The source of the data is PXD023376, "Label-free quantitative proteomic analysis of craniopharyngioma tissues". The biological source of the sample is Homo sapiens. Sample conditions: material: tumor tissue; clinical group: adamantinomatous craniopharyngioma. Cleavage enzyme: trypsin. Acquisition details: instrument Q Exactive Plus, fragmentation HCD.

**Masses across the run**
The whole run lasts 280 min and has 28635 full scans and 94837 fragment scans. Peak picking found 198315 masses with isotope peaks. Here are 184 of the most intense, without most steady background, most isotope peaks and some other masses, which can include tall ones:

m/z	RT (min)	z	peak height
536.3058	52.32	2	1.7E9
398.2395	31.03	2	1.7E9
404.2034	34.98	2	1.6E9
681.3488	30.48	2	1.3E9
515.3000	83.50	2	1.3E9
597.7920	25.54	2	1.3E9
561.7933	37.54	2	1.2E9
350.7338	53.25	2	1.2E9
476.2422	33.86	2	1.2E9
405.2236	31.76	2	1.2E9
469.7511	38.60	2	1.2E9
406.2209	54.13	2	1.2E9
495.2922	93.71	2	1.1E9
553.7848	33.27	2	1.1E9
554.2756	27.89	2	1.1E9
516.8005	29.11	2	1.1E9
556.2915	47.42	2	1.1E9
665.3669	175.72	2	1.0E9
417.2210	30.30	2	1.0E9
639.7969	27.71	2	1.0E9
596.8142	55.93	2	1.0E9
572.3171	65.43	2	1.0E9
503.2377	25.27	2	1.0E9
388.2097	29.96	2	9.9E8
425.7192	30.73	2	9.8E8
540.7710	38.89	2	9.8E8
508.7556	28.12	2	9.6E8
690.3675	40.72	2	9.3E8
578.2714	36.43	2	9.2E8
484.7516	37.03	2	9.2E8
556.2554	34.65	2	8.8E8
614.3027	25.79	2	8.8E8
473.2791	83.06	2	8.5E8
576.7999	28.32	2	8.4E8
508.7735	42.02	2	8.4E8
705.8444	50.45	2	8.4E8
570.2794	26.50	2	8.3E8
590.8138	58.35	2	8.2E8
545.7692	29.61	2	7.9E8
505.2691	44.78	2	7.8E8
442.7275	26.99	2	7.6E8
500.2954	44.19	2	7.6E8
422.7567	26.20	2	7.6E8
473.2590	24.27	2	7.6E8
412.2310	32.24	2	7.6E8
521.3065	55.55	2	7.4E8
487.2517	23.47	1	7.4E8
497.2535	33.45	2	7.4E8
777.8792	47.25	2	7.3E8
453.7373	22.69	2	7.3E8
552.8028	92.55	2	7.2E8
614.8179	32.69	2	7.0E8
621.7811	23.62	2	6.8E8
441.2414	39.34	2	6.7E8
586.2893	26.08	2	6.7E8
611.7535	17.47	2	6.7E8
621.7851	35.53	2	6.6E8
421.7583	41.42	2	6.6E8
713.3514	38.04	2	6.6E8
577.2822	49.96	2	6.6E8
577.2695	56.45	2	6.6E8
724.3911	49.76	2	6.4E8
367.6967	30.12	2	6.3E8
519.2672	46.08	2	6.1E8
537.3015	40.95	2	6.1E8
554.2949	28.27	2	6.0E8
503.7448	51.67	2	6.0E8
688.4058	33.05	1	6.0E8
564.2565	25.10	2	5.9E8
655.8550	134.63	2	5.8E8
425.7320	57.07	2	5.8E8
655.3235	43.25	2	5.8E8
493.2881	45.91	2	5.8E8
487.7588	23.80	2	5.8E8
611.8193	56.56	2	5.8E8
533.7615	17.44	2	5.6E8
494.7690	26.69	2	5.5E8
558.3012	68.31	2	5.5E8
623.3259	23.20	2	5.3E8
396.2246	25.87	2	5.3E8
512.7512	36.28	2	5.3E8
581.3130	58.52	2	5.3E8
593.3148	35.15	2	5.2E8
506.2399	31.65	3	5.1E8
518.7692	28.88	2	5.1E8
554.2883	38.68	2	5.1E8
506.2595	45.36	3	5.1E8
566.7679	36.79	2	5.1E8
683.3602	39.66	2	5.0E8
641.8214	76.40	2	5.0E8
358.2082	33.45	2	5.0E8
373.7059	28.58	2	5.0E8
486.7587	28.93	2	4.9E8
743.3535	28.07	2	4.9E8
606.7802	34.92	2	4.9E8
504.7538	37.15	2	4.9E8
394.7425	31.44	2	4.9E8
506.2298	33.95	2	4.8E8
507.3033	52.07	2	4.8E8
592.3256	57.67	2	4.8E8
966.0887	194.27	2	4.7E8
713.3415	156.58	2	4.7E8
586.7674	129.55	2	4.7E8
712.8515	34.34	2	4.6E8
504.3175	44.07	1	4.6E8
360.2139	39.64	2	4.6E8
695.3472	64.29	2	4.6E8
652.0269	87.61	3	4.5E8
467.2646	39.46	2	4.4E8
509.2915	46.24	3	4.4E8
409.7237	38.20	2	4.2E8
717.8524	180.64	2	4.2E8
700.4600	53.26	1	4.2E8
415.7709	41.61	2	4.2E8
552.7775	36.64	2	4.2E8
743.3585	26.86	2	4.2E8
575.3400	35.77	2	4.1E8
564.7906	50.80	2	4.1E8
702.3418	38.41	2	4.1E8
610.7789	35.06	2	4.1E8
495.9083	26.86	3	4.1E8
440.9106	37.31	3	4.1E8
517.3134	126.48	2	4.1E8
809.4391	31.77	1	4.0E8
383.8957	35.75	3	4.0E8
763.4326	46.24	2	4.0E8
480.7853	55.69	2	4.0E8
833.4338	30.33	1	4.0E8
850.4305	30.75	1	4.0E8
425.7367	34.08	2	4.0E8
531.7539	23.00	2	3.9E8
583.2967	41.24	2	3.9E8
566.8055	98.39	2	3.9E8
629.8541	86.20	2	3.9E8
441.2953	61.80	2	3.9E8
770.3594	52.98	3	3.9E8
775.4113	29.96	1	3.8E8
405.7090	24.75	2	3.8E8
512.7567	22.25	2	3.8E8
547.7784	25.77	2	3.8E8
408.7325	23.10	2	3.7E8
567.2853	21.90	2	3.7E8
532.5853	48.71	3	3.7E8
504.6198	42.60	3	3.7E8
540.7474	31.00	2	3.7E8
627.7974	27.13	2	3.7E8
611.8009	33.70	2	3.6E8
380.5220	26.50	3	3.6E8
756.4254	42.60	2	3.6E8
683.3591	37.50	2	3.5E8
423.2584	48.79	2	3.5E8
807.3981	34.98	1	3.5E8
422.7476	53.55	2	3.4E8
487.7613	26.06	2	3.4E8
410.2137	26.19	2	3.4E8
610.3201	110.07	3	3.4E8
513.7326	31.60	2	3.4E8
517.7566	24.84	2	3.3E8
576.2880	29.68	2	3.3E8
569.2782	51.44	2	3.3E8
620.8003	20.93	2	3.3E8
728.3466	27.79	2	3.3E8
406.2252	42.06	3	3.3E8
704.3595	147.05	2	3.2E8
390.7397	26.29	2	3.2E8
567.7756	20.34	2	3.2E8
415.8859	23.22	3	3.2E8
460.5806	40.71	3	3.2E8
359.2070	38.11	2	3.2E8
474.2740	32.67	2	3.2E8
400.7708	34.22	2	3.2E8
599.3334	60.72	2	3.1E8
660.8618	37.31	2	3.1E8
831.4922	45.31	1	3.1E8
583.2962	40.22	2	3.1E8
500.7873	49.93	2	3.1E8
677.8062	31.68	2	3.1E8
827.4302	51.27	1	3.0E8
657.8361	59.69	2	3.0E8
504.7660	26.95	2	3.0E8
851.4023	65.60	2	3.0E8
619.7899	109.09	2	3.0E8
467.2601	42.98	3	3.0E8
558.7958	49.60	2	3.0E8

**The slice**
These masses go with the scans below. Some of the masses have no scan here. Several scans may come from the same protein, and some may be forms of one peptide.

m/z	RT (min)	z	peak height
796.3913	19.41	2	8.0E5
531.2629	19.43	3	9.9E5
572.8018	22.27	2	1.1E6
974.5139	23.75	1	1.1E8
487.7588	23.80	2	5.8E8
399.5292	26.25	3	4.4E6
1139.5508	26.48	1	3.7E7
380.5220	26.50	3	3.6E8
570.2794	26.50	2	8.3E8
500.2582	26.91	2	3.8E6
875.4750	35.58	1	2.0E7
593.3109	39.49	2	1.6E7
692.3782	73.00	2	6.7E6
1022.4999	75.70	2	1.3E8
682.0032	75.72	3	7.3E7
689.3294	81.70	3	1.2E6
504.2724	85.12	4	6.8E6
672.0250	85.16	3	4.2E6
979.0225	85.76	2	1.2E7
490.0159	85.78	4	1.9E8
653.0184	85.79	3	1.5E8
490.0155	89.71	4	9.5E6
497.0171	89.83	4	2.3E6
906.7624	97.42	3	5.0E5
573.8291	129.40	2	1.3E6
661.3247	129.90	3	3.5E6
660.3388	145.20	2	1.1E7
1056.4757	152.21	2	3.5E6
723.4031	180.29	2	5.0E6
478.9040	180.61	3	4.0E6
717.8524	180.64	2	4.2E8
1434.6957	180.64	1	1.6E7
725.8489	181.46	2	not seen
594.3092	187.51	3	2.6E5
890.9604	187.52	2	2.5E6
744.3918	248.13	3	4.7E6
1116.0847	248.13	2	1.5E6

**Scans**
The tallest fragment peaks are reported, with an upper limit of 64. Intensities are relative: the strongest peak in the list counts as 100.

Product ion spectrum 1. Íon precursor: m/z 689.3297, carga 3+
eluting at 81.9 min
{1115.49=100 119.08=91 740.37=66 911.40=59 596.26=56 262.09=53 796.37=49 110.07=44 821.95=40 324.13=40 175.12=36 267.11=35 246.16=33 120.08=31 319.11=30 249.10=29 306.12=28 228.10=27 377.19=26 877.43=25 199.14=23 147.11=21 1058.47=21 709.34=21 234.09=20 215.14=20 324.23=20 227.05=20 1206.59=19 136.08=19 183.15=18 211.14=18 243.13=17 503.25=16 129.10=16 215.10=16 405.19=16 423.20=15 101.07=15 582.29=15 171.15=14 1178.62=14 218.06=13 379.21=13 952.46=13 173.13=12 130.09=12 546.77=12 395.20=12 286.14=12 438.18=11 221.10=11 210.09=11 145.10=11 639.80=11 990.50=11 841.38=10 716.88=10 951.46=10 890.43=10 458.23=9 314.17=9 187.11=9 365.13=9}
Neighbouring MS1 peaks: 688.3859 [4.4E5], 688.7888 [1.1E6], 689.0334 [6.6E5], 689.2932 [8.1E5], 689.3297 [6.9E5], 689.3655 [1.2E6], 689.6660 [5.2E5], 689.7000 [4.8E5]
Potential peptides:
1. LEAAVAQSEQQGEAALSDAR, carrying a sodium ion in place of a proton (+21.982 Da) at an undetermined site, 40%
2. other, 60%
Source protein: Keratin, type II cuticular Hb6 (KRT86, O43790) (or a close relative), if the peptide is right
Peak assignments: y1 +R = 175.12 | y2 +A = 246.16 | y16 2+ = 841.38 | b2 +LE = 243.13 | b3 +A = 314.17 | a2 = 215.14 | immonium Q = 101.07

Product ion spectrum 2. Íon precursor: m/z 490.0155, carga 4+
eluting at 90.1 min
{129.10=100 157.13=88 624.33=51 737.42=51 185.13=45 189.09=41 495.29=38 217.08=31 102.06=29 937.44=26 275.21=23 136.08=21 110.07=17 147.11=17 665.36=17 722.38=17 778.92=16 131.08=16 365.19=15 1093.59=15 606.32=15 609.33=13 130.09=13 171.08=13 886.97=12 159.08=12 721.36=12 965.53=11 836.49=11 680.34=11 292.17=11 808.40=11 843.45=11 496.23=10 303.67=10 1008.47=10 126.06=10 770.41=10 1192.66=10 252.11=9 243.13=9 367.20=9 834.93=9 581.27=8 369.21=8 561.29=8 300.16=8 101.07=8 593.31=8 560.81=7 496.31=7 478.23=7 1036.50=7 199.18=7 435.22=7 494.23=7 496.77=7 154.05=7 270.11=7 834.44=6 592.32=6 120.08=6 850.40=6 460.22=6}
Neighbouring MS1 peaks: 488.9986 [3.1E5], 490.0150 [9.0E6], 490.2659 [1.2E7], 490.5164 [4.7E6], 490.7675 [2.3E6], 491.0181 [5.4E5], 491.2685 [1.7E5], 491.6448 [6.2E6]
Potential peptides:
1. LASELNHVQEVLEGYKK, 99%
Source protein: Keratin, type II cuticular Hb6 (KRT86, O43790) (or a close relative)
Peak assignments: y1 +K = 147.11 | y2 +K = 275.21 | y4 +GY = 495.29 | y5 +E = 624.33 | y6 +L = 737.42 | y6 2+ = 369.21 | y7 +V = 836.49 | y8 +E = 965.53 | y9 +Q = 1093.59 | y10 +V = 1192.66 | y11 2+ +H = 665.36 | y12 2+ +N = 722.38 | y13 2+ +L = 778.92 | y14 2+ +E = 843.45 | y15 2+ +S = 886.97 | b2 +LA = 185.13 | b10 2+ = 561.29 | y1-H2O = 129.10 | y1-NH3 = 130.09 | y5-H2O = 606.32 | y5-H2O 2+ = 303.67 | y13-NH3 2+ = 770.41 | y14-H2O 2+ = 834.44 | y14-NH3 2+ = 834.93 | a2 = 157.13 | internal-AS-CO = 131.08 | internal-AS = 159.08 | internal-SE-CO = 189.09 | internal-SE = 217.08 | internal-EL = 243.13 | internal-NH = 252.11 | internal-YK = 292.17 | internal-LEG = 300.16 | internal-LNH = 365.19 | internal-EGYK = 478.23 | internal-ELNH = 494.23 | immonium Q = 101.07 | immonium E = 102.06 | immonium H = 110.07 | immonium Y = 136.08

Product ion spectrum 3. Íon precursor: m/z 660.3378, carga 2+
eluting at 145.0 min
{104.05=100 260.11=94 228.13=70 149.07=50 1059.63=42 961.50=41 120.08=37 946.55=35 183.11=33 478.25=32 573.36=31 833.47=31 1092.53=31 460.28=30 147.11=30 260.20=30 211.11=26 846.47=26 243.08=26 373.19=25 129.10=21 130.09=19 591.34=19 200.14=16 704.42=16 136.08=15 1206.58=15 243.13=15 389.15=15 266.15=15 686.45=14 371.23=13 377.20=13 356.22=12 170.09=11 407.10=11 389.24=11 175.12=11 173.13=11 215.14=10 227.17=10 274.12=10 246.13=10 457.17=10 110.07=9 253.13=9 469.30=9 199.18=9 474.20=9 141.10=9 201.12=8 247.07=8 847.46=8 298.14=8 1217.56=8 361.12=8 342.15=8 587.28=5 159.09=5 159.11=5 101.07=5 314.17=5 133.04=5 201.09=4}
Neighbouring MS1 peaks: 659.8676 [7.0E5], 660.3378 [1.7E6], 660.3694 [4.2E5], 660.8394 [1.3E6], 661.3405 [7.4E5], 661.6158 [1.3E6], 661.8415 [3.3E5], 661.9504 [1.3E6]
Potential peptides:
1. LNMDC[+57.0215]IIAEIK, 99%
Source protein: Keratin, type II cuticular Hb6 (KRT86, O43790) (or a close relative)
Peak assignments: y1 +K = 147.11 | y2 +I = 260.20 | y3 +E = 389.24 | y4 +A = 460.28 | y5 +I = 573.36 | y6 +I = 686.45 | y7 +C[+57.0215] = 846.47 | y8 +D = 961.50 | y9 +M = 1092.53 | y10 +N = 1206.58 | b2 +LN = 228.13 | b4 +MD = 474.20 | y1-H2O = 129.10 | y1-NH3 = 130.09 | y3-H2O = 371.23 | b2-NH3 = 211.11 | b3-NH3 = 342.15 | b4-NH3 = 457.17 | a2 = 200.14 | internal-II-CO = 199.18 | internal-AE = 201.09 | internal-EI-CO = 215.14 | internal-II = 227.17 | internal-EI = 243.13 | internal-C[+57.0215]I-CO = 246.13 | internal-MD = 247.07 | internal-C[+57.0215]I = 274.12 | internal-IAE = 314.17 | internal-NMD = 361.12 | internal-DC[+57.0215]I = 389.15 | internal-MDC[+57.0215] = 407.10 | immonium M = 104.05 | immonium C(cam) = 133.04

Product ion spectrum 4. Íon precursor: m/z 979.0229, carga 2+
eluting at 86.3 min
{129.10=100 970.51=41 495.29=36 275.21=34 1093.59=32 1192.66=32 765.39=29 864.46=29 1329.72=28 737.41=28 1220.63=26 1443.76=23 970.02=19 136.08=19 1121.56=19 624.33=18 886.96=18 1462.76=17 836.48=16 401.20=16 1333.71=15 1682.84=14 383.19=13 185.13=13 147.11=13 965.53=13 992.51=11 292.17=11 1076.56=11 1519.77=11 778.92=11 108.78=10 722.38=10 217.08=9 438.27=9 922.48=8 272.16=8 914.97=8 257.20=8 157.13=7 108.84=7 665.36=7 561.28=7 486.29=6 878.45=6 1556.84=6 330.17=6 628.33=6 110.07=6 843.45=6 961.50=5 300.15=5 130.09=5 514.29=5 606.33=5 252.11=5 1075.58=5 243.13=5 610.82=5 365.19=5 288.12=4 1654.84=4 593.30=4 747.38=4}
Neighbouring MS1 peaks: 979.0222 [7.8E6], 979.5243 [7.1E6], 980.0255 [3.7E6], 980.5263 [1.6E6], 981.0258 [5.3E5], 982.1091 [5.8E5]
Same neutral mass as scan 2, at another charge, but 4 min earlier. Recurring here: that scan's y8, y9, y10, y11 2+, y12 2+, y13 2+, y14 2+ and y15 2+.
Potential peptides:
1. LASELNHVQEVLEGYKK, 99%
Source protein: Keratin, type II cuticular Hb6 (KRT86, O43790) (or a close relative)
Peak assignments: y1 +K = 147.11 | y2 +K = 275.21 | y3 +Y = 438.27 | y4 +G = 495.29 | y5 +E = 624.33 | y8 +EVL = 965.53 | y9 +Q = 1093.59 | y10 +V = 1192.66 | y11 +H = 1329.72 | y11 2+ = 665.36 | y12 +N = 1443.76 | y12 2+ = 722.38 | y13 +L = 1556.84 | y13 2+ = 778.92 | y14 2+ +E = 843.45 | y15 2+ +S = 886.96 | y16 2+ +A = 922.48 | b2 +LA = 185.13 | b3 +S = 272.16 | b4 +E = 401.20 | b5 +L = 514.29 | b6 +N = 628.33 | b7 +H = 765.39 | b8 +V = 864.46 | b9 +Q = 992.51 | b10 +E = 1121.56 | b10 2+ = 561.28 | b11 +V = 1220.63 | b11 2+ = 610.82 | b12 +L = 1333.71 | b13 +E = 1462.76 | b14 +G = 1519.77 | b15 +Y = 1682.84 | y1-H2O = 129.10 | y1-NH3 = 130.09 | y2-H2O = 257.20 | y5-H2O = 606.33 | y9-H2O = 1075.58 | y9-NH3 = 1076.56 | y15-NH3 2+ = 878.45 | b4-H2O = 383.19 | b7-H2O = 747.38 | a2 = 157.13 | a5 = 486.29 | a15 = 1654.84 | parent-H2O 2+ = 970.02 | parent-NH3 2+ = 970.51 | internal-SE = 217.08 | internal-EL = 243.13 | internal-NH = 252.11 | internal-ASE = 288.12 | internal-YK = 292.17 | internal-LEG = 300.15 | internal-SEL = 330.17 | internal-LNH = 365.19 | immonium H = 110.07 | immonium Y = 136.08

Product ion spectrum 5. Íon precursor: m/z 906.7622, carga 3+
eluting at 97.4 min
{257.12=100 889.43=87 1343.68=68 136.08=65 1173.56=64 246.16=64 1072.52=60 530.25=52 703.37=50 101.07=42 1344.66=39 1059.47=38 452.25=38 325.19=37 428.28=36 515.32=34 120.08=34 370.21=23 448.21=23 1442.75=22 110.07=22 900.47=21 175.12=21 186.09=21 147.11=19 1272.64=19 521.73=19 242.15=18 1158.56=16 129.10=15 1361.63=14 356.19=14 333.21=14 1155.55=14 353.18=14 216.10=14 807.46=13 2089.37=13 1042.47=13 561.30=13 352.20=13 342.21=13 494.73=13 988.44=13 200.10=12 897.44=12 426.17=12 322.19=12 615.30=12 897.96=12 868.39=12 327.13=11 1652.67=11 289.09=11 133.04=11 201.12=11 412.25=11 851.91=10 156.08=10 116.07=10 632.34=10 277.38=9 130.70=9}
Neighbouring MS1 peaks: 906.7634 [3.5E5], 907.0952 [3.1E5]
Potential peptides:
1. C[+57.0215]QNSK[+57.0215]LEAAVAQSEQQGEAALSDAR, 70%
2. other, 30%
Source protein: Keratin, type II cuticular Hb6 (KRT86, O43790) (or a close relative), if the peptide is right
Peak assignments: y1 +R = 175.12 | y2 +A = 246.16 | y4 +SD = 448.21 | y5 +L = 561.30 | y6 +A = 632.34 | y7 +A = 703.37 | y7 2+ = 352.20 | y9 +GE = 889.43 | y13 = 1361.63 | b2 +C[+57.0215]Q = 289.09 | b8 = 988.44 | b8 2+ = 494.73 | b9 +A = 1059.47 | b9 2+ = 530.25 | b10 +V = 1158.56 | b11 2+ +A = 615.30 | y4-NH3 2+ = 216.10 | b9-NH3 = 1042.47 | b9-NH3 2+ = 521.73 | a1 = 133.04 | internal-AAV = 242.15 | internal-AVAQ = 370.21 | immonium Q = 101.07

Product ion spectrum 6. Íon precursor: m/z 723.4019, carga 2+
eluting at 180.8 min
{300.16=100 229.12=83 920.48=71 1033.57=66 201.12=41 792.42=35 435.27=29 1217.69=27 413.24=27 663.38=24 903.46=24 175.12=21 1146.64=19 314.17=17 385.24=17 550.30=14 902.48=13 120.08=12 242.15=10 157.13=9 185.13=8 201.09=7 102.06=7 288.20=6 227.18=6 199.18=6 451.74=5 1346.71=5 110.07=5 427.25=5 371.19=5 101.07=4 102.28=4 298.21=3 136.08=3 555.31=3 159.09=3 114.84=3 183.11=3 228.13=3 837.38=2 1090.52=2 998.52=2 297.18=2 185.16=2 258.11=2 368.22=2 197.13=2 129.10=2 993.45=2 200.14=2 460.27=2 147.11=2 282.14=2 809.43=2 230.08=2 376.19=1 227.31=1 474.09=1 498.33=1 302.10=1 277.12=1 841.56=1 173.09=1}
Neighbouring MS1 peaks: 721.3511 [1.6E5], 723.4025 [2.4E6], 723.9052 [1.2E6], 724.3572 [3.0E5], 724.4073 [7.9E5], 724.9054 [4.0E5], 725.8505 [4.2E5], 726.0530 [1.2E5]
Potential peptides:
1. VEALIQEIDFLR, 99%
Source protein: Keratin, type II cuticular Hb6 (KRT86, O43790) (or a close relative)
Peak assignments: y1 +R = 175.12 | y2 +L = 288.20 | y3 +F = 435.27 | y4 +D = 550.30 | y5 +I = 663.38 | y6 +E = 792.42 | y7 +Q = 920.48 | y8 +I = 1033.57 | y9 +L = 1146.64 | y10 +A = 1217.69 | b2 +VE = 229.12 | b3 +A = 300.16 | b4 +L = 413.24 | y7-H2O = 902.48 | y7-NH3 = 903.46 | y7-H2O 2+ = 451.74 | b3-H2O = 282.14 | a2 = 201.12 | a4 = 385.24 | internal-AL-CO = 157.13 | internal-EA-CO = 173.09 | internal-AL = 185.13 | internal-LI-CO = 199.18 | internal-EA = 201.09 | internal-LI = 227.18 | internal-IQ = 242.15 | internal-QE = 258.11 | internal-ALI = 298.21 | internal-EAL = 314.17 | internal-IQE = 371.19 | internal-IDF = 376.19 | internal-EALI = 427.25 | immonium Q = 101.07 | immonium E = 102.06 | immonium F = 120.08

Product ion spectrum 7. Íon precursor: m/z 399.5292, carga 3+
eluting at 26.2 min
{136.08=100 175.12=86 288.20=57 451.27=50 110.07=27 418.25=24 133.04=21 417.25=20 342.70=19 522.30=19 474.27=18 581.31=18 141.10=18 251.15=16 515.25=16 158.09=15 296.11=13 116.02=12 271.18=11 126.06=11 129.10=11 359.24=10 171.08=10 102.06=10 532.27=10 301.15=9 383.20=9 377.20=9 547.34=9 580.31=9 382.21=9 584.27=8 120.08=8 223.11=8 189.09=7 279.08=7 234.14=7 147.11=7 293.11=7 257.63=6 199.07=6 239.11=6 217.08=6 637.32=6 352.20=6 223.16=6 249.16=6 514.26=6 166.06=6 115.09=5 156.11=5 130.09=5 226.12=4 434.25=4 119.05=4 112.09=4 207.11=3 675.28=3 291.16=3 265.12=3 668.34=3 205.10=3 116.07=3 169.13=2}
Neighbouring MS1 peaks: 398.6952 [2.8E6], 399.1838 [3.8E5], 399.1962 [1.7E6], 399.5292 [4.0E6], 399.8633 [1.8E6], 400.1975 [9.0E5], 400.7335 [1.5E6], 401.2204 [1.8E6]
Potential peptides:
1. K[+57.0215]DVDC[+57.0215]AYLR, 60%
2. KD[+57.0215]VDC[+57.0215]AYLR, 10%
3. other, 30%
Localization is not certain.
Source protein: Keratin, type II cuticular Hb6 (KRT86, O43790) (or a close relative), if the peptide is right
Peak assignments (top candidate): y1 +R = 175.12 | y2 +L = 288.20 | y3 +Y = 451.27 | y4 +A = 522.30 | b2 +K[+57.0215]D = 301.15 | b4 +VD = 515.25 | b5 +C[+57.0215] = 675.28 | y1-NH3 = 158.09 | y2-NH3 = 271.18 | immonium R-NH3 = 112.09 | immonium C(cam) = 133.04 | immonium Y = 136.08

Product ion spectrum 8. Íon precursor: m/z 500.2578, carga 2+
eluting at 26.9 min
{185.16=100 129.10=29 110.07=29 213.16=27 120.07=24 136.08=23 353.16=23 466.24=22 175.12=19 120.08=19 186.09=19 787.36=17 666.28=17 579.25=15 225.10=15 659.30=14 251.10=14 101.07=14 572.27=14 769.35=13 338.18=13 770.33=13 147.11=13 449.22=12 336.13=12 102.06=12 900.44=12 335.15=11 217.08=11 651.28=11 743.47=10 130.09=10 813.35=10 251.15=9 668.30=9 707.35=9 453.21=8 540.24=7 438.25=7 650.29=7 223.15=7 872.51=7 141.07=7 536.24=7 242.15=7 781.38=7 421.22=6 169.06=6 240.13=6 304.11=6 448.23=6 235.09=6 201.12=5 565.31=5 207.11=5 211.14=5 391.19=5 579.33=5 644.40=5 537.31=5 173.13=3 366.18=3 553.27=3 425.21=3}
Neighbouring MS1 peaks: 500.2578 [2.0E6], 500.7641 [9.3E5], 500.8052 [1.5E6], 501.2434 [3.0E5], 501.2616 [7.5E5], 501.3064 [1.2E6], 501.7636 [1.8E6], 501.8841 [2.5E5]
Potential peptides:
1. VLQSHISDT, 99%
Source protein: Keratin, type II cuticular Hb6 (KRT86, O43790) (or a close relative)
Peak assignments: y1 +T = 120.07 | y2 +D = 235.09 | y5 +HIS = 572.27 | y6 +S = 659.30 | y7 +Q = 787.36 | y8 +L = 900.44 | b2 +VL = 213.16 | b5 +QSH = 565.31 | y1-H2O = 102.06 | y2-H2O = 217.08 | y3-H2O = 304.11 | y7-H2O = 769.35 | y7-NH3 = 770.33 | a2 = 185.16 | a5 = 537.31 | internal-QSH-H2O = 335.15 | internal-SHI = 338.18 | internal-QSH = 353.16 | internal-SHIS = 425.21 | internal-HISD = 453.21 | internal-LQSH = 466.24 | immonium Q = 101.07 | immonium H = 110.07

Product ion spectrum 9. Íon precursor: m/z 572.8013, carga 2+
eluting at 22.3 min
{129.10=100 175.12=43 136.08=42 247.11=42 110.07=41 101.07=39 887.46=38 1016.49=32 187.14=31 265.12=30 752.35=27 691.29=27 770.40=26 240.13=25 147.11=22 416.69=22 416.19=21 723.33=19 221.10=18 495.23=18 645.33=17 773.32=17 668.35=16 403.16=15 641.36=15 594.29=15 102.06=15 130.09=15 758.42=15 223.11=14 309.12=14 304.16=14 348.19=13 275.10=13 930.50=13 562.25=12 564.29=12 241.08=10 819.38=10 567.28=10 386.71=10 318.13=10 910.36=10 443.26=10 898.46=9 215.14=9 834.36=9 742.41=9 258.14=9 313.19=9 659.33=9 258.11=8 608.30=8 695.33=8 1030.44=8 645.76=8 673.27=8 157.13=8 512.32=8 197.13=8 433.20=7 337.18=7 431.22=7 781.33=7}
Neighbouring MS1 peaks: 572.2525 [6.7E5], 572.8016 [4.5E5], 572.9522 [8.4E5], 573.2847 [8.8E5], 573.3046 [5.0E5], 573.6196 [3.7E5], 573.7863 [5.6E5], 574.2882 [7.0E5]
Potential peptides:
1. KEEINELNR, 99%
Source protein: Keratin, type II cuticular Hb6 (KRT86, O43790) (or a close relative)
Peak assignments: y1 +R = 175.12 | y5 = 645.33 | y6 +I = 758.42 | y7 +E = 887.46 | y8 +E = 1016.49 | b2 +KE = 258.14 | b2-H2O = 240.13 | parent-NH3 2+ = 564.29 | immonium E = 102.06

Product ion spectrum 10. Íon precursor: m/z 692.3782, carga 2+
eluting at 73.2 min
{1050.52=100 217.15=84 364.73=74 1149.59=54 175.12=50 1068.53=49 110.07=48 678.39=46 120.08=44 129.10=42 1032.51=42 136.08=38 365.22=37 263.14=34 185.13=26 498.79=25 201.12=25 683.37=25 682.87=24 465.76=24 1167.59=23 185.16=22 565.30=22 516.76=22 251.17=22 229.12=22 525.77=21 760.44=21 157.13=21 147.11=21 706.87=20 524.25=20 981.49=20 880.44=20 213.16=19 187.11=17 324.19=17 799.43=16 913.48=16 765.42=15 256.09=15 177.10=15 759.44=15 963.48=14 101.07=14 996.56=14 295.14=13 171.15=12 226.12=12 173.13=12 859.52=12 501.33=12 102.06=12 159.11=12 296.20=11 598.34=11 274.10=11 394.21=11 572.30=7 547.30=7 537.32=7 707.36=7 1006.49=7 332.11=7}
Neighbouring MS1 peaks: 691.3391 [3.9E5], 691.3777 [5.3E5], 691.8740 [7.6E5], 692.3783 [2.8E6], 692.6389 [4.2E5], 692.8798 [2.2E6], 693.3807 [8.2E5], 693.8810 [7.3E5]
Potential peptides:
1. VLQSHISDTSVVV, 99%
Source protein: Keratin, type II cuticular Hb6 (KRT86, O43790) (or a close relative)
Peak assignments: y2 +VV = 217.15 | b2 +VL = 213.16 | b5 +QSH = 565.30 | b6 +I = 678.39 | b7 +S = 765.42 | b8 +D = 880.44 | b9 +T = 981.49 | b10 +S = 1068.53 | b11 +V = 1167.59 | b3-NH3 = 324.19 | b5-H2O = 547.30 | b9-H2O = 963.48 | b10-H2O = 1050.52 | b10-H2O 2+ = 525.77 | b11-H2O = 1149.59 | a2 = 185.16 | parent-H2O 2+ = 683.37 | immonium Q = 101.07 | immonium H = 110.07

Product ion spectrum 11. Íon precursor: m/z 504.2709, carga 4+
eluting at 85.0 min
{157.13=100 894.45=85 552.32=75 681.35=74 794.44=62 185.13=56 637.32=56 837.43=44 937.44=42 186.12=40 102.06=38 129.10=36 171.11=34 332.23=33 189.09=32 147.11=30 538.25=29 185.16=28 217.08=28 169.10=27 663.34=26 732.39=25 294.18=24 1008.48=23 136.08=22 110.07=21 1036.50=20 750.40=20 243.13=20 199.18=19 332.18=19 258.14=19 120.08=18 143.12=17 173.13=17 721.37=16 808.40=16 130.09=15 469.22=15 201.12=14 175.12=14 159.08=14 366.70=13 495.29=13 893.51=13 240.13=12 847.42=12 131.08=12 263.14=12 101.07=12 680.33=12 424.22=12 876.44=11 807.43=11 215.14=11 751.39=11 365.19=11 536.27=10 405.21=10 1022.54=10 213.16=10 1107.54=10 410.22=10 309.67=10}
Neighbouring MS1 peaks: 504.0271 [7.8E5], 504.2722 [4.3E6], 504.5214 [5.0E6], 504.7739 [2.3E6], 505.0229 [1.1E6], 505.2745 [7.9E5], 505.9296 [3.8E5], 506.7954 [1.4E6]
Against scan 2, the neutral mass is about 57.02 Da heavier. The peaks in common include scan 2's b2 and y1. Shifted by that mass: scan 2's y2 to 332.23, y4 to 552.32, y5 to 681.35, y6 to 794.44, y7 to 893.51.
Potential peptides:
1. LASELNHVQEVLEGYK[+57.0215]K, 90%
Source protein: Keratin, type II cuticular Hb6 (KRT86, O43790) (or a close relative)
Peak assignments: y1 +K = 147.11 | y2 +K[+57.0215] = 332.23 | y3 +Y = 495.29 | y4 +G = 552.32 | y5 +E = 681.35 | y6 +L = 794.44 | y7 +V = 893.51 | y13 2+ = 807.43 | b2 +LA = 185.13 | y1-H2O = 129.10 | y1-NH3 = 130.09 | y5-H2O = 663.34 | y5-H2O 2+ = 332.18 | b8-NH3 = 847.42 | b8-NH3 2+ = 424.22 | b14-H2O 2+ = 751.39 | a2 = 157.13 | internal-LNH = 365.19 | immonium Q = 101.07 | immonium E = 102.06 | immonium H = 110.07 | immonium Y = 136.08

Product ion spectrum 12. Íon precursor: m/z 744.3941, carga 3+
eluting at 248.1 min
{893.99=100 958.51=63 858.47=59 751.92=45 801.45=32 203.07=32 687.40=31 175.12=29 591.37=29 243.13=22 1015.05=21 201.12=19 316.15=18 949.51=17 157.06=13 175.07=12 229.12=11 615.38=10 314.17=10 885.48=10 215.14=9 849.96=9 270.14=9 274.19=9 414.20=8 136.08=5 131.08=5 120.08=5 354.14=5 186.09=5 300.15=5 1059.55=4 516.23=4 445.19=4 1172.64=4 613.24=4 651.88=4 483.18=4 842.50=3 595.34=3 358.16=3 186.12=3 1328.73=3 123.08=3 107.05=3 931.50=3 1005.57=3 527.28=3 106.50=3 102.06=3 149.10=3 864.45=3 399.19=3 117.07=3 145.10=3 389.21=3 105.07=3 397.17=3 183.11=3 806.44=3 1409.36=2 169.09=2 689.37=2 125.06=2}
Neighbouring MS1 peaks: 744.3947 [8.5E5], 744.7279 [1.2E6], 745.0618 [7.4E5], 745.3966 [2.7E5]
Potential peptides:
1. SDLEANVEALIQEIDFLRR, 99%
Source protein: Keratin, type II cuticular Hb6 (KRT86, O43790) (or a close relative)
Peak assignments: y1 +R = 175.12 | y4 +FLR = 591.37 | y9 2+ = 595.34 | y10 2+ +L = 651.88 | y11 2+ +A = 687.40 | y12 2+ +E = 751.92 | y13 2+ +V = 801.45 | y14 2+ +N = 858.47 | y15 2+ +A = 893.99 | y16 2+ +E = 958.51 | y17 2+ +L = 1015.05 | b2 +SD = 203.07 | b3 +L = 316.15 | b4 +E = 445.19 | b5 +A = 516.23 | y5-NH3 = 689.37 | y7-NH3 = 931.50 | y8-NH3 = 1059.55 | y9-NH3 = 1172.64 | y14-NH3 2+ = 849.96 | y15-NH3 2+ = 885.48 | y16-H2O 2+ = 949.51 | b6-NH3 = 613.24 | a2 = 175.07 | internal-AN = 186.09 | internal-DL-CO = 201.12 | internal-LE-CO = 215.14 | internal-DL = 229.12 | internal-LE = 243.13 | internal-VEA = 300.15 | internal-LEA = 314.17 | internal-DLE = 358.16 | internal-EANV = 414.20 | immonium E = 102.06 | immonium F = 120.08

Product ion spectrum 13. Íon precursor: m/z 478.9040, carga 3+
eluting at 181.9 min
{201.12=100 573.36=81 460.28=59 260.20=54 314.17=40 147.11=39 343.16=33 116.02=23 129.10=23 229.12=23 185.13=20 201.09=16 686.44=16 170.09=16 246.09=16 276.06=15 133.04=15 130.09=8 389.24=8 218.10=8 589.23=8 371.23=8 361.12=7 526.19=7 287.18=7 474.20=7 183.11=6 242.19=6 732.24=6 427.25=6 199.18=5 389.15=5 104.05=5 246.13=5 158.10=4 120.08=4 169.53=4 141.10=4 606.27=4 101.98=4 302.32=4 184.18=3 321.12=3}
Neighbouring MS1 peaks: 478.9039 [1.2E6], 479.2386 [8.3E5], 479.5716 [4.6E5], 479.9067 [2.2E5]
Against scan 3, this peptide measures about 115.03 Da heavier. Recurring here: that scan's y1, y2, y3, y4, y5 and y6. Moved by the same mass: that scan's b2 to 343.16 (b3 here), b4 to 589.23 (b5 here).
Potential peptides:
1. DLNMDC[+57.0215]IIAEIK, 99%
Source protein: Keratin, type II cuticular Hb6 (KRT86, O43790) (or a close relative)
Peak assignments: y1 +K = 147.11 | y2 +I = 260.20 | y3 +E = 389.24 | y4 +A = 460.28 | y5 +I = 573.36 | y5 2+ = 287.18 | y6 +I = 686.44 | b2 +DL = 229.12 | b3 +N = 343.16 | b4 +M = 474.20 | b5 +D = 589.23 | y1-H2O = 129.10 | y1-NH3 = 130.09 | y2-H2O = 242.19 | y3-H2O = 371.23 | b6-NH3 = 732.24 | a2 = 201.12 | internal-IA = 185.13 | internal-AE = 201.09 | internal-NM-CO = 218.10 | internal-NM = 246.09 | internal-DC[+57.0215] = 276.06 | internal-IAE = 314.17 | internal-NMD = 361.12 | internal-DC[+57.0215]I = 389.15 | internal-IIAE = 427.25 | immonium M = 104.05 | immonium C(cam) = 133.04

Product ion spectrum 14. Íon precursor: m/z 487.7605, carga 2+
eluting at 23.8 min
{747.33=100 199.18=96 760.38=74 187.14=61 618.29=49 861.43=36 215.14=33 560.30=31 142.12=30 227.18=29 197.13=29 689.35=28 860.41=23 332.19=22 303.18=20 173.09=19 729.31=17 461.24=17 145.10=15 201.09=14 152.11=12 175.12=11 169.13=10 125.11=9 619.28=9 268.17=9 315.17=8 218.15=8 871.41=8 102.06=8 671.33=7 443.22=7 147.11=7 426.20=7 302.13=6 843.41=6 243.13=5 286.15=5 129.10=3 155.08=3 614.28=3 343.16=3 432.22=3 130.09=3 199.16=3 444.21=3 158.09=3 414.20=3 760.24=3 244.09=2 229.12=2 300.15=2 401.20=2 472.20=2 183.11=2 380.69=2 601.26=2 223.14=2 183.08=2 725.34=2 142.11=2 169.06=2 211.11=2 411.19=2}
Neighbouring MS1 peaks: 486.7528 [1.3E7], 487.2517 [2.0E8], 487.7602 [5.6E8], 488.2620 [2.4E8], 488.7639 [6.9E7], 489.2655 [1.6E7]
Potential peptides:
1. LTAEVENAK, 99%
Source protein: Keratin, type II cuticular Hb6 (KRT86, O43790) (or a close relative)
Peak assignments: y1 +K = 147.11 | y2 +A = 218.15 | y3 +N = 332.19 | y4 +E = 461.24 | y5 +V = 560.30 | y6 +E = 689.35 | y7 +A = 760.38 | y7 2+ = 380.69 | y8 +T = 861.43 | b2 +LT = 215.14 | y1-H2O = 129.10 | y1-NH3 = 130.09 | y3-NH3 = 315.17 | y4-H2O = 443.22 | y4-NH3 = 444.21 | y6-H2O = 671.33 | y8-H2O = 843.41 | b2-H2O = 197.13 | b3-H2O = 268.17 | a2 = 187.14 | internal-TA-CO = 145.10 | internal-TA-H2O = 155.08 | internal-TA = 173.09 | internal-AE-H2O = 183.08 | internal-AE = 201.09 | internal-EV-H2O = 211.11 | internal-EV = 229.12 | internal-EN = 244.09 | internal-AEV = 300.15 | internal-TAE = 302.13 | internal-VEN = 343.16 | internal-TAEV = 401.20 | internal-VENA = 414.20 | internal-EVEN = 472.20 | immonium E = 102.06

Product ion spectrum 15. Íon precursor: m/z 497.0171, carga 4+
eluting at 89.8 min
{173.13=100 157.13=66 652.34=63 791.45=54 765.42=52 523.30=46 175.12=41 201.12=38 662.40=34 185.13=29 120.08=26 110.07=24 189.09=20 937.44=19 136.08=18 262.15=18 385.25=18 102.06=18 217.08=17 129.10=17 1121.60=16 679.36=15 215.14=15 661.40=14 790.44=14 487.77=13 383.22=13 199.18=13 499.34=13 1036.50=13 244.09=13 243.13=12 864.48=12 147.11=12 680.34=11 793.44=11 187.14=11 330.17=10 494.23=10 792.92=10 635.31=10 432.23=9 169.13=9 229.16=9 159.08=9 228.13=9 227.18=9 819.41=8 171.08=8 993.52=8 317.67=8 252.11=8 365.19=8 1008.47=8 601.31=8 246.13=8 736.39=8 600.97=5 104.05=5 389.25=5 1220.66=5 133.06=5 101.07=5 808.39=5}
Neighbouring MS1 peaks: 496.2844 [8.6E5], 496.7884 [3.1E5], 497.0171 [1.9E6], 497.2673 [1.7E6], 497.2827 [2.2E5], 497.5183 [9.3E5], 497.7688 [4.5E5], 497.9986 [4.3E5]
Compared with scan 2, this peptide measures about 28.01 Da heavier. Shared peaks include that scan's b2 and y1. Moved by the same mass, divided by the ion's charge: scan 2's y4 to 523.30, y5 to 652.34, y6 to 765.42, y6 2+ to 383.22, y7 to 864.48.
Potential peptides:
1. LASELNHVQEVLEGYK[+27.9949]K, 80%
2. other, 20%
Source protein: Keratin, type II cuticular Hb6 (KRT86, O43790) (or a close relative), if the peptide is right
Peak assignments: y1 +K = 147.11 | y4 +GYK[+27.9949] = 523.30 | y4 2+ = 262.15 | y5 +E = 652.34 | y6 +L = 765.42 | y6 2+ = 383.22 | y7 +V = 864.48 | y8 +E = 993.52 | y9 +Q = 1121.60 | y10 +V = 1220.66 | y11 2+ +H = 679.36 | y12 2+ +N = 736.39 | y13 2+ +L = 792.92 | y15 3+ +SE = 600.97 | b2 +LA = 185.13 | y1-H2O = 129.10 | y5-NH3 = 635.31 | y5-H2O 2+ = 317.67 | a2 = 157.13 | internal-SEL = 330.17 | internal-LNH = 365.19 | immonium Q = 101.07 | immonium E = 102.06 | immonium H = 110.07 | immonium Y = 136.08 | y15 3+ isotope = 601.31

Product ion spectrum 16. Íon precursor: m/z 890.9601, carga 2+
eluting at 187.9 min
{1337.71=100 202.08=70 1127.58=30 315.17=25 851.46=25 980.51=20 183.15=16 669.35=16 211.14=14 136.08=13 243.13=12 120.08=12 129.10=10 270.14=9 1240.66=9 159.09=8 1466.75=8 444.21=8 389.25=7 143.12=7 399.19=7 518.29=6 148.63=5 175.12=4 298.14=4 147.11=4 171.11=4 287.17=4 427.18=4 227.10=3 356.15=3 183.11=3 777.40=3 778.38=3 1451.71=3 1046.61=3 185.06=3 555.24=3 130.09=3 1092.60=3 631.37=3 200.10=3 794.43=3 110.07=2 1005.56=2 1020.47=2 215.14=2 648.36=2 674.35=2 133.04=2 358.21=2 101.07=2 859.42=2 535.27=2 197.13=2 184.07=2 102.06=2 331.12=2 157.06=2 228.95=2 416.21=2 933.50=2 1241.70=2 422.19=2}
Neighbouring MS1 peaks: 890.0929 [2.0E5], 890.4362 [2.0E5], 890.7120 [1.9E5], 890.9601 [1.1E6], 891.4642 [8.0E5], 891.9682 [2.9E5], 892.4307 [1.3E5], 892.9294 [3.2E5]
Potential peptides:
1. SNLEPLFEGYIETLR, 99%
Source protein: Keratin, type II cuticular Hb6 (KRT86, O43790) (or a close relative)
Peak assignments: y1 +R = 175.12 | y3 +TL = 389.25 | y4 +E = 518.29 | y5 +I = 631.37 | y6 +Y = 794.43 | y7 +G = 851.46 | y8 +E = 980.51 | y9 +F = 1127.58 | y10 +L = 1240.66 | y11 +P = 1337.71 | y11 2+ = 669.35 | y12 +E = 1466.75 | b2 +SN = 202.08 | b3 +L = 315.17 | b4 +E = 444.21 | b2-H2O = 184.07 | b2-NH3 = 185.06 | b3-NH3 = 298.14 | b4-NH3 = 427.18 | a3 = 287.17 | a4 = 416.21 | internal-PL-CO = 183.15 | internal-TL-H2O = 197.13 | internal-PL = 211.14 | internal-TL = 215.14 | internal-EP = 227.10 | internal-LE = 243.13 | internal-PLF = 358.21 | immonium E = 102.06 | immonium F = 120.08 | immonium Y = 136.08

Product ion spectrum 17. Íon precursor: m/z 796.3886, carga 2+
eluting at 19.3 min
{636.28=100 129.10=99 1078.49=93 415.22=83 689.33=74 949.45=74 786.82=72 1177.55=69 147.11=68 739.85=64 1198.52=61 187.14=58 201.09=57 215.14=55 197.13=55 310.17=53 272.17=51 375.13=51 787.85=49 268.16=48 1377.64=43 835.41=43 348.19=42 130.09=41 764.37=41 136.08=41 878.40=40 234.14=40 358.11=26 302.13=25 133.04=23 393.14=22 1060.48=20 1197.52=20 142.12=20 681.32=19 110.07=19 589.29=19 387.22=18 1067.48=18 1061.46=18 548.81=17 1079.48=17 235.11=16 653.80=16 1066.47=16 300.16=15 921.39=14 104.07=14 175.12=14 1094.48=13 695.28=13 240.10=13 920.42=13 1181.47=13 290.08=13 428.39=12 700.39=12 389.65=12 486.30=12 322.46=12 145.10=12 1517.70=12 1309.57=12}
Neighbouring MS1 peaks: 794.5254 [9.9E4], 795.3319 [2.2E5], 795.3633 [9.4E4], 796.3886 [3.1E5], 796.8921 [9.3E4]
Compared with scan 14, this peptide measures about 617.26 Da heavier. The peaks in common include scan 14's b2 and y1. Moved by the same mass: scan 14's y2 to 835.41 (y7 here), y3 to 949.45 (y8 here), y4 to 1078.49 (y9 here), y5 to 1177.55 (y10 here), y7 to 1377.64 (y12 here).
Potential peptides:
1. LTAEVENAKC[+57.0215]QNSK, 99%
Source protein: Keratin, type II cuticular Hb6 (KRT86, O43790) (or a close relative)
Peak assignments: y1 +K = 147.11 | y2 +S = 234.14 | y3 +N = 348.19 | y5 +C[+57.0215]Q = 636.28 | y6 +K = 764.37 | y7 +A = 835.41 | y8 +N = 949.45 | y9 +E = 1078.49 | y10 +V = 1177.55 | y10 2+ = 589.29 | y11 2+ +E = 653.80 | y12 +A = 1377.64 | y12 2+ = 689.33 | y13 2+ +T = 739.85 | b2 +LT = 215.14 | b4 +AE = 415.22 | y1-H2O = 129.10 | y1-NH3 = 130.09 | y9-H2O = 1060.48 | y9-NH3 = 1061.46 | b2-H2O = 197.13 | b3-H2O = 268.16 | a2 = 187.14 | a4 = 387.22 | internal-AE = 201.09 | internal-AEV = 300.16 | internal-TAE = 302.13 | immonium C(cam) = 133.04

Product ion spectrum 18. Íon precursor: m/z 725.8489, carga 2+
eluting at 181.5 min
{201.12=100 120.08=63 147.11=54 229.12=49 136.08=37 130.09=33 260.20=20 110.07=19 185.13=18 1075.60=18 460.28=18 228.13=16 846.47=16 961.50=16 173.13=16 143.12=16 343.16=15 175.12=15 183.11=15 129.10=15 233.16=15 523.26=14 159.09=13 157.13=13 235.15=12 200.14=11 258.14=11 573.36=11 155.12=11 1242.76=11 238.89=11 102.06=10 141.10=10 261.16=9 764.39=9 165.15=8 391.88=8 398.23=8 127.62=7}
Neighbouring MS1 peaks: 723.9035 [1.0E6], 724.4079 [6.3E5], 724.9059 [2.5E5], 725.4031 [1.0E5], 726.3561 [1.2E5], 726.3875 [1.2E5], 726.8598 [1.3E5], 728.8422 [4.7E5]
Compared with scan 13, the neutral mass is about 15.99 Da heavier. Shared peaks include that scan's b2, b3, y1, y2, y4 and y5.
Potential peptides:
1. DLNM[+15.9949]DC[+57.0215]IIAEIK, 99%
Source protein: Keratin, type II cuticular Hb6 (KRT86, O43790) (or a close relative)
Peak assignments: y1 +K = 147.11 | y2 +I = 260.20 | y4 +AE = 460.28 | y5 +I = 573.36 | y7 +C[+57.0215]I = 846.47 | y8 +D = 961.50 | b2 +DL = 229.12 | b3 +N = 343.16 | y1-H2O = 129.10 | y1-NH3 = 130.09 | a2 = 201.12 | internal-IA-CO = 157.13 | internal-IA = 185.13 | internal-LN-CO = 200.14 | internal-LN = 228.13 | immonium E = 102.06

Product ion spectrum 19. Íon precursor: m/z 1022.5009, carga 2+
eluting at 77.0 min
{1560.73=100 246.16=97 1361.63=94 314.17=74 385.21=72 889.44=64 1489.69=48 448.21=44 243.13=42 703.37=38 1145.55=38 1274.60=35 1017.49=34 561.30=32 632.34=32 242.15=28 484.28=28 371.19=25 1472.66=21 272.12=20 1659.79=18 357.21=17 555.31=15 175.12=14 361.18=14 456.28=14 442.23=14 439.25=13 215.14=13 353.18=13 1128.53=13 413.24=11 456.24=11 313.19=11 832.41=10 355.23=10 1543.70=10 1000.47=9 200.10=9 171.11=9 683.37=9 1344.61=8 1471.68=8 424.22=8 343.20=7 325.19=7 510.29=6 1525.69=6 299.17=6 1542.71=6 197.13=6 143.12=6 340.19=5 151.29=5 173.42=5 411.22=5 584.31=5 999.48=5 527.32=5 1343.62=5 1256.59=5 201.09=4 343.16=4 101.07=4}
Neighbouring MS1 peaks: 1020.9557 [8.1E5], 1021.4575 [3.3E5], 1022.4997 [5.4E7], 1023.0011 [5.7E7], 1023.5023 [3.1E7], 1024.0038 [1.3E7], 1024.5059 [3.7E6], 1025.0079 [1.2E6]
Potential peptides:
1. LEAAVAQSEQQGEAALSDAR, 99%
Source protein: Keratin, type II cuticular Hb6 (KRT86, O43790) (or a close relative)
Peak assignments: y1 +R = 175.12 | y2 +A = 246.16 | y3 +D = 361.18 | y4 +S = 448.21 | y5 +L = 561.30 | y6 +A = 632.34 | y7 +A = 703.37 | y8 +E = 832.41 | y9 +G = 889.44 | y10 +Q = 1017.49 | y11 +Q = 1145.55 | y12 +E = 1274.60 | y13 +S = 1361.63 | y14 +Q = 1489.69 | y15 +A = 1560.73 | y16 +V = 1659.79 | b2 +LE = 243.13 | b3 +A = 314.17 | b4 +A = 385.21 | b5 +V = 484.28 | b6 +A = 555.31 | b7 +Q = 683.37 | y10-H2O = 999.48 | y10-NH3 = 1000.47 | y11-NH3 = 1128.53 | y12-H2O = 1256.59 | y13-H2O = 1343.62 | y13-NH3 = 1344.61 | y14-H2O = 1471.68 | y14-NH3 = 1472.66 | y15-H2O = 1542.71 | y15-NH3 = 1543.70 | a2 = 215.14 | a4 = 357.21 | a5 = 456.28 | a6 = 527.32 | internal-AV-CO = 143.12 | internal-AV = 171.11 | internal-AQ = 200.10 | internal-EA = 201.09 | internal-AAV = 242.15 | internal-EAA = 272.12 | internal-VAQ = 299.17 | internal-AAVA = 313.19 | internal-AALS = 343.20 | internal-EAAV = 371.19 | immonium Q = 101.07

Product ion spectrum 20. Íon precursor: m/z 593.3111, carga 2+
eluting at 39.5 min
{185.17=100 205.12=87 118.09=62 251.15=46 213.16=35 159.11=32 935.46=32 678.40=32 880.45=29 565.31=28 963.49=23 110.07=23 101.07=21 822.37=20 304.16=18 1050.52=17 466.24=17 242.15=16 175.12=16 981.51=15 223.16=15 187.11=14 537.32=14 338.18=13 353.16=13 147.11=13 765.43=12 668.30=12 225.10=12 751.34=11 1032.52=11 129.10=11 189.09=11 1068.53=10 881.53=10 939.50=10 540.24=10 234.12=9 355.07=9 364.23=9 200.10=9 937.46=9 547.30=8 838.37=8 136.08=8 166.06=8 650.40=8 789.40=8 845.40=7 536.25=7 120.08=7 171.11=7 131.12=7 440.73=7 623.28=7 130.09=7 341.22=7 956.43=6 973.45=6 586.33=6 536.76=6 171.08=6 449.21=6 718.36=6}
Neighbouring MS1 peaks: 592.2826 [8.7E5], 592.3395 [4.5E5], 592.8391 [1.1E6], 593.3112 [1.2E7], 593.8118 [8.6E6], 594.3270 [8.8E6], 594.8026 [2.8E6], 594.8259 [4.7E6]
Relative to scan 8, the neutral mass is about 186.11 Da heavier. Shared peaks include that scan's b2 and b5. Shifted by that mass: scan 8's y6 to 845.40 (y8 here), y7 to 973.45 (y9 here).
Potential peptides:
1. VLQSHISDTSV, 99%
Source protein: Keratin, type II cuticular Hb6 (KRT86, O43790) (or a close relative)
Peak assignments: y1 +V = 118.09 | y2 +S = 205.12 | y8 = 845.40 | y9 +Q = 973.45 | b2 +VL = 213.16 | b3 +Q = 341.22 | b5 +SH = 565.31 | b6 +I = 678.40 | b7 +S = 765.43 | b8 +D = 880.45 | b8 2+ = 440.73 | b9 +T = 981.51 | b10 +S = 1068.53 | y2-H2O = 187.11 | y9-NH3 = 956.43 | b5-H2O = 547.30 | b9-H2O = 963.49 | b10-H2O = 1050.52 | a2 = 185.17 | a5 = 537.32 | a6 = 650.40 | internal-TS-H2O = 171.08 | internal-TS = 189.09 | internal-HI-CO = 223.16 | internal-SH = 225.10 | internal-LQ = 242.15 | internal-HI = 251.15 | internal-SHI = 338.18 | internal-QSH = 353.16 | internal-LQSH = 466.24 | immonium Q = 101.07 | immonium H = 110.07

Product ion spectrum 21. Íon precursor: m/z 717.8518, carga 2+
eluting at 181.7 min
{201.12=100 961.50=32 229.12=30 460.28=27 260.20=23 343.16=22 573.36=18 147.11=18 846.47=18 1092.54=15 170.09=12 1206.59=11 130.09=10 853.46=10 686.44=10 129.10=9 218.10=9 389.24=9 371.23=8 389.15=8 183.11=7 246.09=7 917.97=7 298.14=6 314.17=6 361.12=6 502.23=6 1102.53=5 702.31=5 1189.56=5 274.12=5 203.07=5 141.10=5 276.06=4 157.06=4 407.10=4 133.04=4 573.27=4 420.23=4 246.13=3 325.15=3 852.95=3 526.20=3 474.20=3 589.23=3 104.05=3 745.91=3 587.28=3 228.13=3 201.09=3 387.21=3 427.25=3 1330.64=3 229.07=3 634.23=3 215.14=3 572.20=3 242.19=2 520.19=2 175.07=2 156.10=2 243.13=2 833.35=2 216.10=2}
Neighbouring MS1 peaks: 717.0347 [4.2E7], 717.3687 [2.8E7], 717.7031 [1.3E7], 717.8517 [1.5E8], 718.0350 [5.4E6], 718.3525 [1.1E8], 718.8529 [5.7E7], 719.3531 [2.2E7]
Same neutral mass as scan 13, at another charge and at about the same time. Recurring here: that scan's b4, b5, y1, y2, y3, y4, y5 and y6.
Potential peptides:
1. DLNMDC[+57.0215]IIAEIK, 99%
Source protein: Keratin, type II cuticular Hb6 (KRT86, O43790) (or a close relative)
Peak assignments: y1 +K = 147.11 | y2 +I = 260.20 | y3 +E = 389.24 | y4 +A = 460.28 | y5 +I = 573.36 | y6 +I = 686.44 | y7 +C[+57.0215] = 846.47 | y8 +D = 961.50 | y9 +M = 1092.54 | y10 +N = 1206.59 | b2 +DL = 229.12 | b3 +N = 343.16 | b4 +M = 474.20 | b5 +D = 589.23 | y1-H2O = 129.10 | y1-NH3 = 130.09 | y2-H2O = 242.19 | y3-H2O = 371.23 | y10-NH3 = 1189.56 | b3-H2O = 325.15 | b5-NH3 = 572.20 | a2 = 201.12 | internal-AE = 201.09 | internal-EI-CO = 215.14 | internal-NM-CO = 218.10 | internal-LN = 228.13 | internal-EI = 243.13 | internal-NM = 246.09 | internal-C[+57.0215]I-CO = 246.13 | internal-C[+57.0215]I = 274.12 | internal-DC[+57.0215] = 276.06 | internal-IAE = 314.17 | internal-NMD = 361.12 | internal-C[+57.0215]II = 387.21 | internal-DC[+57.0215]I = 389.15 | internal-MDC[+57.0215] = 407.10 | internal-IIAE = 427.25 | internal-DC[+57.0215]II = 502.23 | internal-MDC[+57.0215]I = 520.19 | immonium M = 104.05 | immonium C(cam) = 133.04

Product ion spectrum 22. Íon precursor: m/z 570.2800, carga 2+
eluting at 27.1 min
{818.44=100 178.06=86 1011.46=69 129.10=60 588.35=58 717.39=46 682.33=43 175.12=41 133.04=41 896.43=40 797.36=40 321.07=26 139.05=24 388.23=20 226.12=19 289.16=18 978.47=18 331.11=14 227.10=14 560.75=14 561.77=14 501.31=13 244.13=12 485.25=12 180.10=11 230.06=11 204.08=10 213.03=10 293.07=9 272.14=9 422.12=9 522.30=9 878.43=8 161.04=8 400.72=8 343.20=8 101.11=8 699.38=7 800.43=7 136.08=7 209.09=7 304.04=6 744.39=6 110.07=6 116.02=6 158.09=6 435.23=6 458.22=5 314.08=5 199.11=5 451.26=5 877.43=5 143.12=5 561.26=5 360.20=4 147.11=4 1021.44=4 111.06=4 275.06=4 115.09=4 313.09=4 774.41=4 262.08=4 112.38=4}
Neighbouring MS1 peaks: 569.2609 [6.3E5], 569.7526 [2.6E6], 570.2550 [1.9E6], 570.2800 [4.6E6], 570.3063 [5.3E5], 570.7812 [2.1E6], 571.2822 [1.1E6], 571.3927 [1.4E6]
Potential peptides:
1. KDVDC[+57.0215]AYLR, 99%
Source protein: Keratin, type II cuticular Hb6 (KRT86, O43790) (or a close relative)
Peak assignments: y1 +R = 175.12 | y3 +YL = 451.26 | y4 +A = 522.30 | y5 +C[+57.0215] = 682.33 | y6 +D = 797.36 | y7 +V = 896.43 | y8 +D = 1011.46 | b2 +KD = 244.13 | b3 +V = 343.20 | b4 +D = 458.22 | y1-NH3 = 158.09 | b2-H2O = 226.12 | b2-NH3 = 227.10 | a1 = 101.11 | parent-NH3 2+ = 561.77 | immonium C(cam) = 133.04 | immonium Y = 136.08
Another precursor seems to contribute: C[+57.0215]C[+57.0215]TESLVNR/2 at m/z 569.75, with y2 = 289.16 | b2 = 321.07 | y3 = 388.23 | b3 = 422.12 | y4 = 501.31 | y5 = 588.35 | y6 = 717.39 | y7 = 818.44 | y8 = 978.47

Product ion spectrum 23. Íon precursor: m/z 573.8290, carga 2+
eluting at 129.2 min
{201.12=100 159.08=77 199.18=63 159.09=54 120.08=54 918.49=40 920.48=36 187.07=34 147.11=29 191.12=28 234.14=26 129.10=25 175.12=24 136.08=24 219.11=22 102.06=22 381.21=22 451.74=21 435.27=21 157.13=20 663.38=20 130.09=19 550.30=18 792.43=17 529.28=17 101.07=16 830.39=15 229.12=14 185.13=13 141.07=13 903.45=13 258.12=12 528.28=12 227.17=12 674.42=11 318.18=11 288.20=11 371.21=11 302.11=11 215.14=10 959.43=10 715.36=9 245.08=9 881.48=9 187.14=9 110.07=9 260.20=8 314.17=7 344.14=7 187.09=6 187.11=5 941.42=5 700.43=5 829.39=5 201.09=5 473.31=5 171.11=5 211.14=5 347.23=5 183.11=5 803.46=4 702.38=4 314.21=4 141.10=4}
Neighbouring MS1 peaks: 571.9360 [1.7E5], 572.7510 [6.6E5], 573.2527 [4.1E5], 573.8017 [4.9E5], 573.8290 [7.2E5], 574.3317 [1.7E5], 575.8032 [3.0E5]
Against scan 6, the neutral mass is about 299.15 Da lighter. The peaks in common include that scan's y1, y2, y3, y4, y5, y6 and y7.
Potential peptides:
1. LIQEIDFLR, 99%
Source protein: Keratin, type II cuticular Hb6 (KRT86, O43790) (or a close relative)
Peak assignments: y1 +R = 175.12 | y2 +L = 288.20 | y3 +F = 435.27 | y4 +D = 550.30 | y5 +I = 663.38 | y6 +E = 792.43 | y7 +Q = 920.48 | b2 +LI = 227.17 | y7-NH3 = 903.45 | y7-H2O 2+ = 451.74 | a2 = 199.18 | immonium Q = 101.07 | immonium E = 102.06 | immonium F = 120.08

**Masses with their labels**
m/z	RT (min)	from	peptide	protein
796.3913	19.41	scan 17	LTAEVENAKC[+57.0215]QNSK	KRT86 (or a close relative)
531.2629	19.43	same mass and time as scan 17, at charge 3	LTAEVENAKC[+57.0215]QNSK	KRT86 (or a close relative)
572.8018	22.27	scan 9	KEEINELNR	KRT86 (or a close relative)
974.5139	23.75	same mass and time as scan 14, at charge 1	LTAEVENAK	KRT86 (or a close relative)
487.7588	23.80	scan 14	LTAEVENAK	KRT86 (or a close relative)
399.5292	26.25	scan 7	K[+57.0215]DVDC[+57.0215]AYLR (uncertain)	KRT86 (or a close relative), if the peptide is right
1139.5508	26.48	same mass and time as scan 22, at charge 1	KDVDC[+57.0215]AYLR	KRT86 (or a close relative)
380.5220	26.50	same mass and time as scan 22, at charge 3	KDVDC[+57.0215]AYLR	KRT86 (or a close relative)
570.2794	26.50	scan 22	KDVDC[+57.0215]AYLR	KRT86 (or a close relative)
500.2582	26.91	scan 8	VLQSHISDT	KRT86 (or a close relative)
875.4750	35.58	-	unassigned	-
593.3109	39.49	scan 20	VLQSHISDTSV	KRT86 (or a close relative)
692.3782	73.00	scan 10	VLQSHISDTSVVV	KRT86 (or a close relative)
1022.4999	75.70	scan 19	LEAAVAQSEQQGEAALSDAR	KRT86 (or a close relative)
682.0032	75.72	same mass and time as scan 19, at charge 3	LEAAVAQSEQQGEAALSDAR	KRT86 (or a close relative)
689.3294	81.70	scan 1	LEAAVAQSEQQGEAALSDAR with a sodium ion in place of a proton (+21.982 Da); the site is not settled (only a guess)	KRT86 (or a close relative), if the peptide is right
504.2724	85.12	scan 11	LASELNHVQEVLEGYK[+57.0215]K	KRT86 (or a close relative)
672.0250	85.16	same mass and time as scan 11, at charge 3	LASELNHVQEVLEGYK[+57.0215]K	KRT86 (or a close relative)
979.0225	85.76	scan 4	LASELNHVQEVLEGYKK	KRT86 (or a close relative)
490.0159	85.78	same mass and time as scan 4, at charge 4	LASELNHVQEVLEGYKK	KRT86 (or a close relative)
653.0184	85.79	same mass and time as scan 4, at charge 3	LASELNHVQEVLEGYKK	KRT86 (or a close relative)
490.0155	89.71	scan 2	LASELNHVQEVLEGYKK	KRT86 (or a close relative)
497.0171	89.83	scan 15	LASELNHVQEVLEGYK[+27.9949]K (uncertain)	KRT86 (or a close relative), if the peptide is right
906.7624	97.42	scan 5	C[+57.0215]QNSK[+57.0215]LEAAVAQSEQQGEAALSDAR (uncertain)	KRT86 (or a close relative), if the peptide is right
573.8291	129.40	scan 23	LIQEIDFLR	KRT86 (or a close relative)
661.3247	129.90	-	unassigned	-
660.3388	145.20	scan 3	LNMDC[+57.0215]IIAEIK	KRT86 (or a close relative)
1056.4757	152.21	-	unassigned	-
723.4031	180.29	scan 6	VEALIQEIDFLR	KRT86 (or a close relative)
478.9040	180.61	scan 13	DLNMDC[+57.0215]IIAEIK	KRT86 (or a close relative)
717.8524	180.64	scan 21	DLNMDC[+57.0215]IIAEIK	KRT86 (or a close relative)
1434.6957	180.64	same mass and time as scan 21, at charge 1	DLNMDC[+57.0215]IIAEIK	KRT86 (or a close relative)
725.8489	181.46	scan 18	DLNM[+15.9949]DC[+57.0215]IIAEIK	KRT86 (or a close relative)
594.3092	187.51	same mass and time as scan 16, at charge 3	SNLEPLFEGYIETLR	KRT86 (or a close relative)
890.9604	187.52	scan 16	SNLEPLFEGYIETLR	KRT86 (or a close relative)
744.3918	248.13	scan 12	SDLEANVEALIQEIDFLRR	KRT86 (or a close relative)
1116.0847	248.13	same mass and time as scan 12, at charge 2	SDLEANVEALIQEIDFLRR	KRT86 (or a close relative)

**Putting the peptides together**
- Scans 2, 3, 4, 6, 8, 9, 10, 11, 12, 13, 14, 16, 17, 18, 19, 20, 21, 22 and 23: 15 peptides of Keratin, type II cuticular Hb6 (KRT86, O43790). These scans cover residues 149-163, 176-192, 213-221, 223-241, 249-261, 268-279, 319-327 and 332-365 of its 486 residues. Each could also come from a close relative. Scans 1, 5, 7 and 15 may belong here too.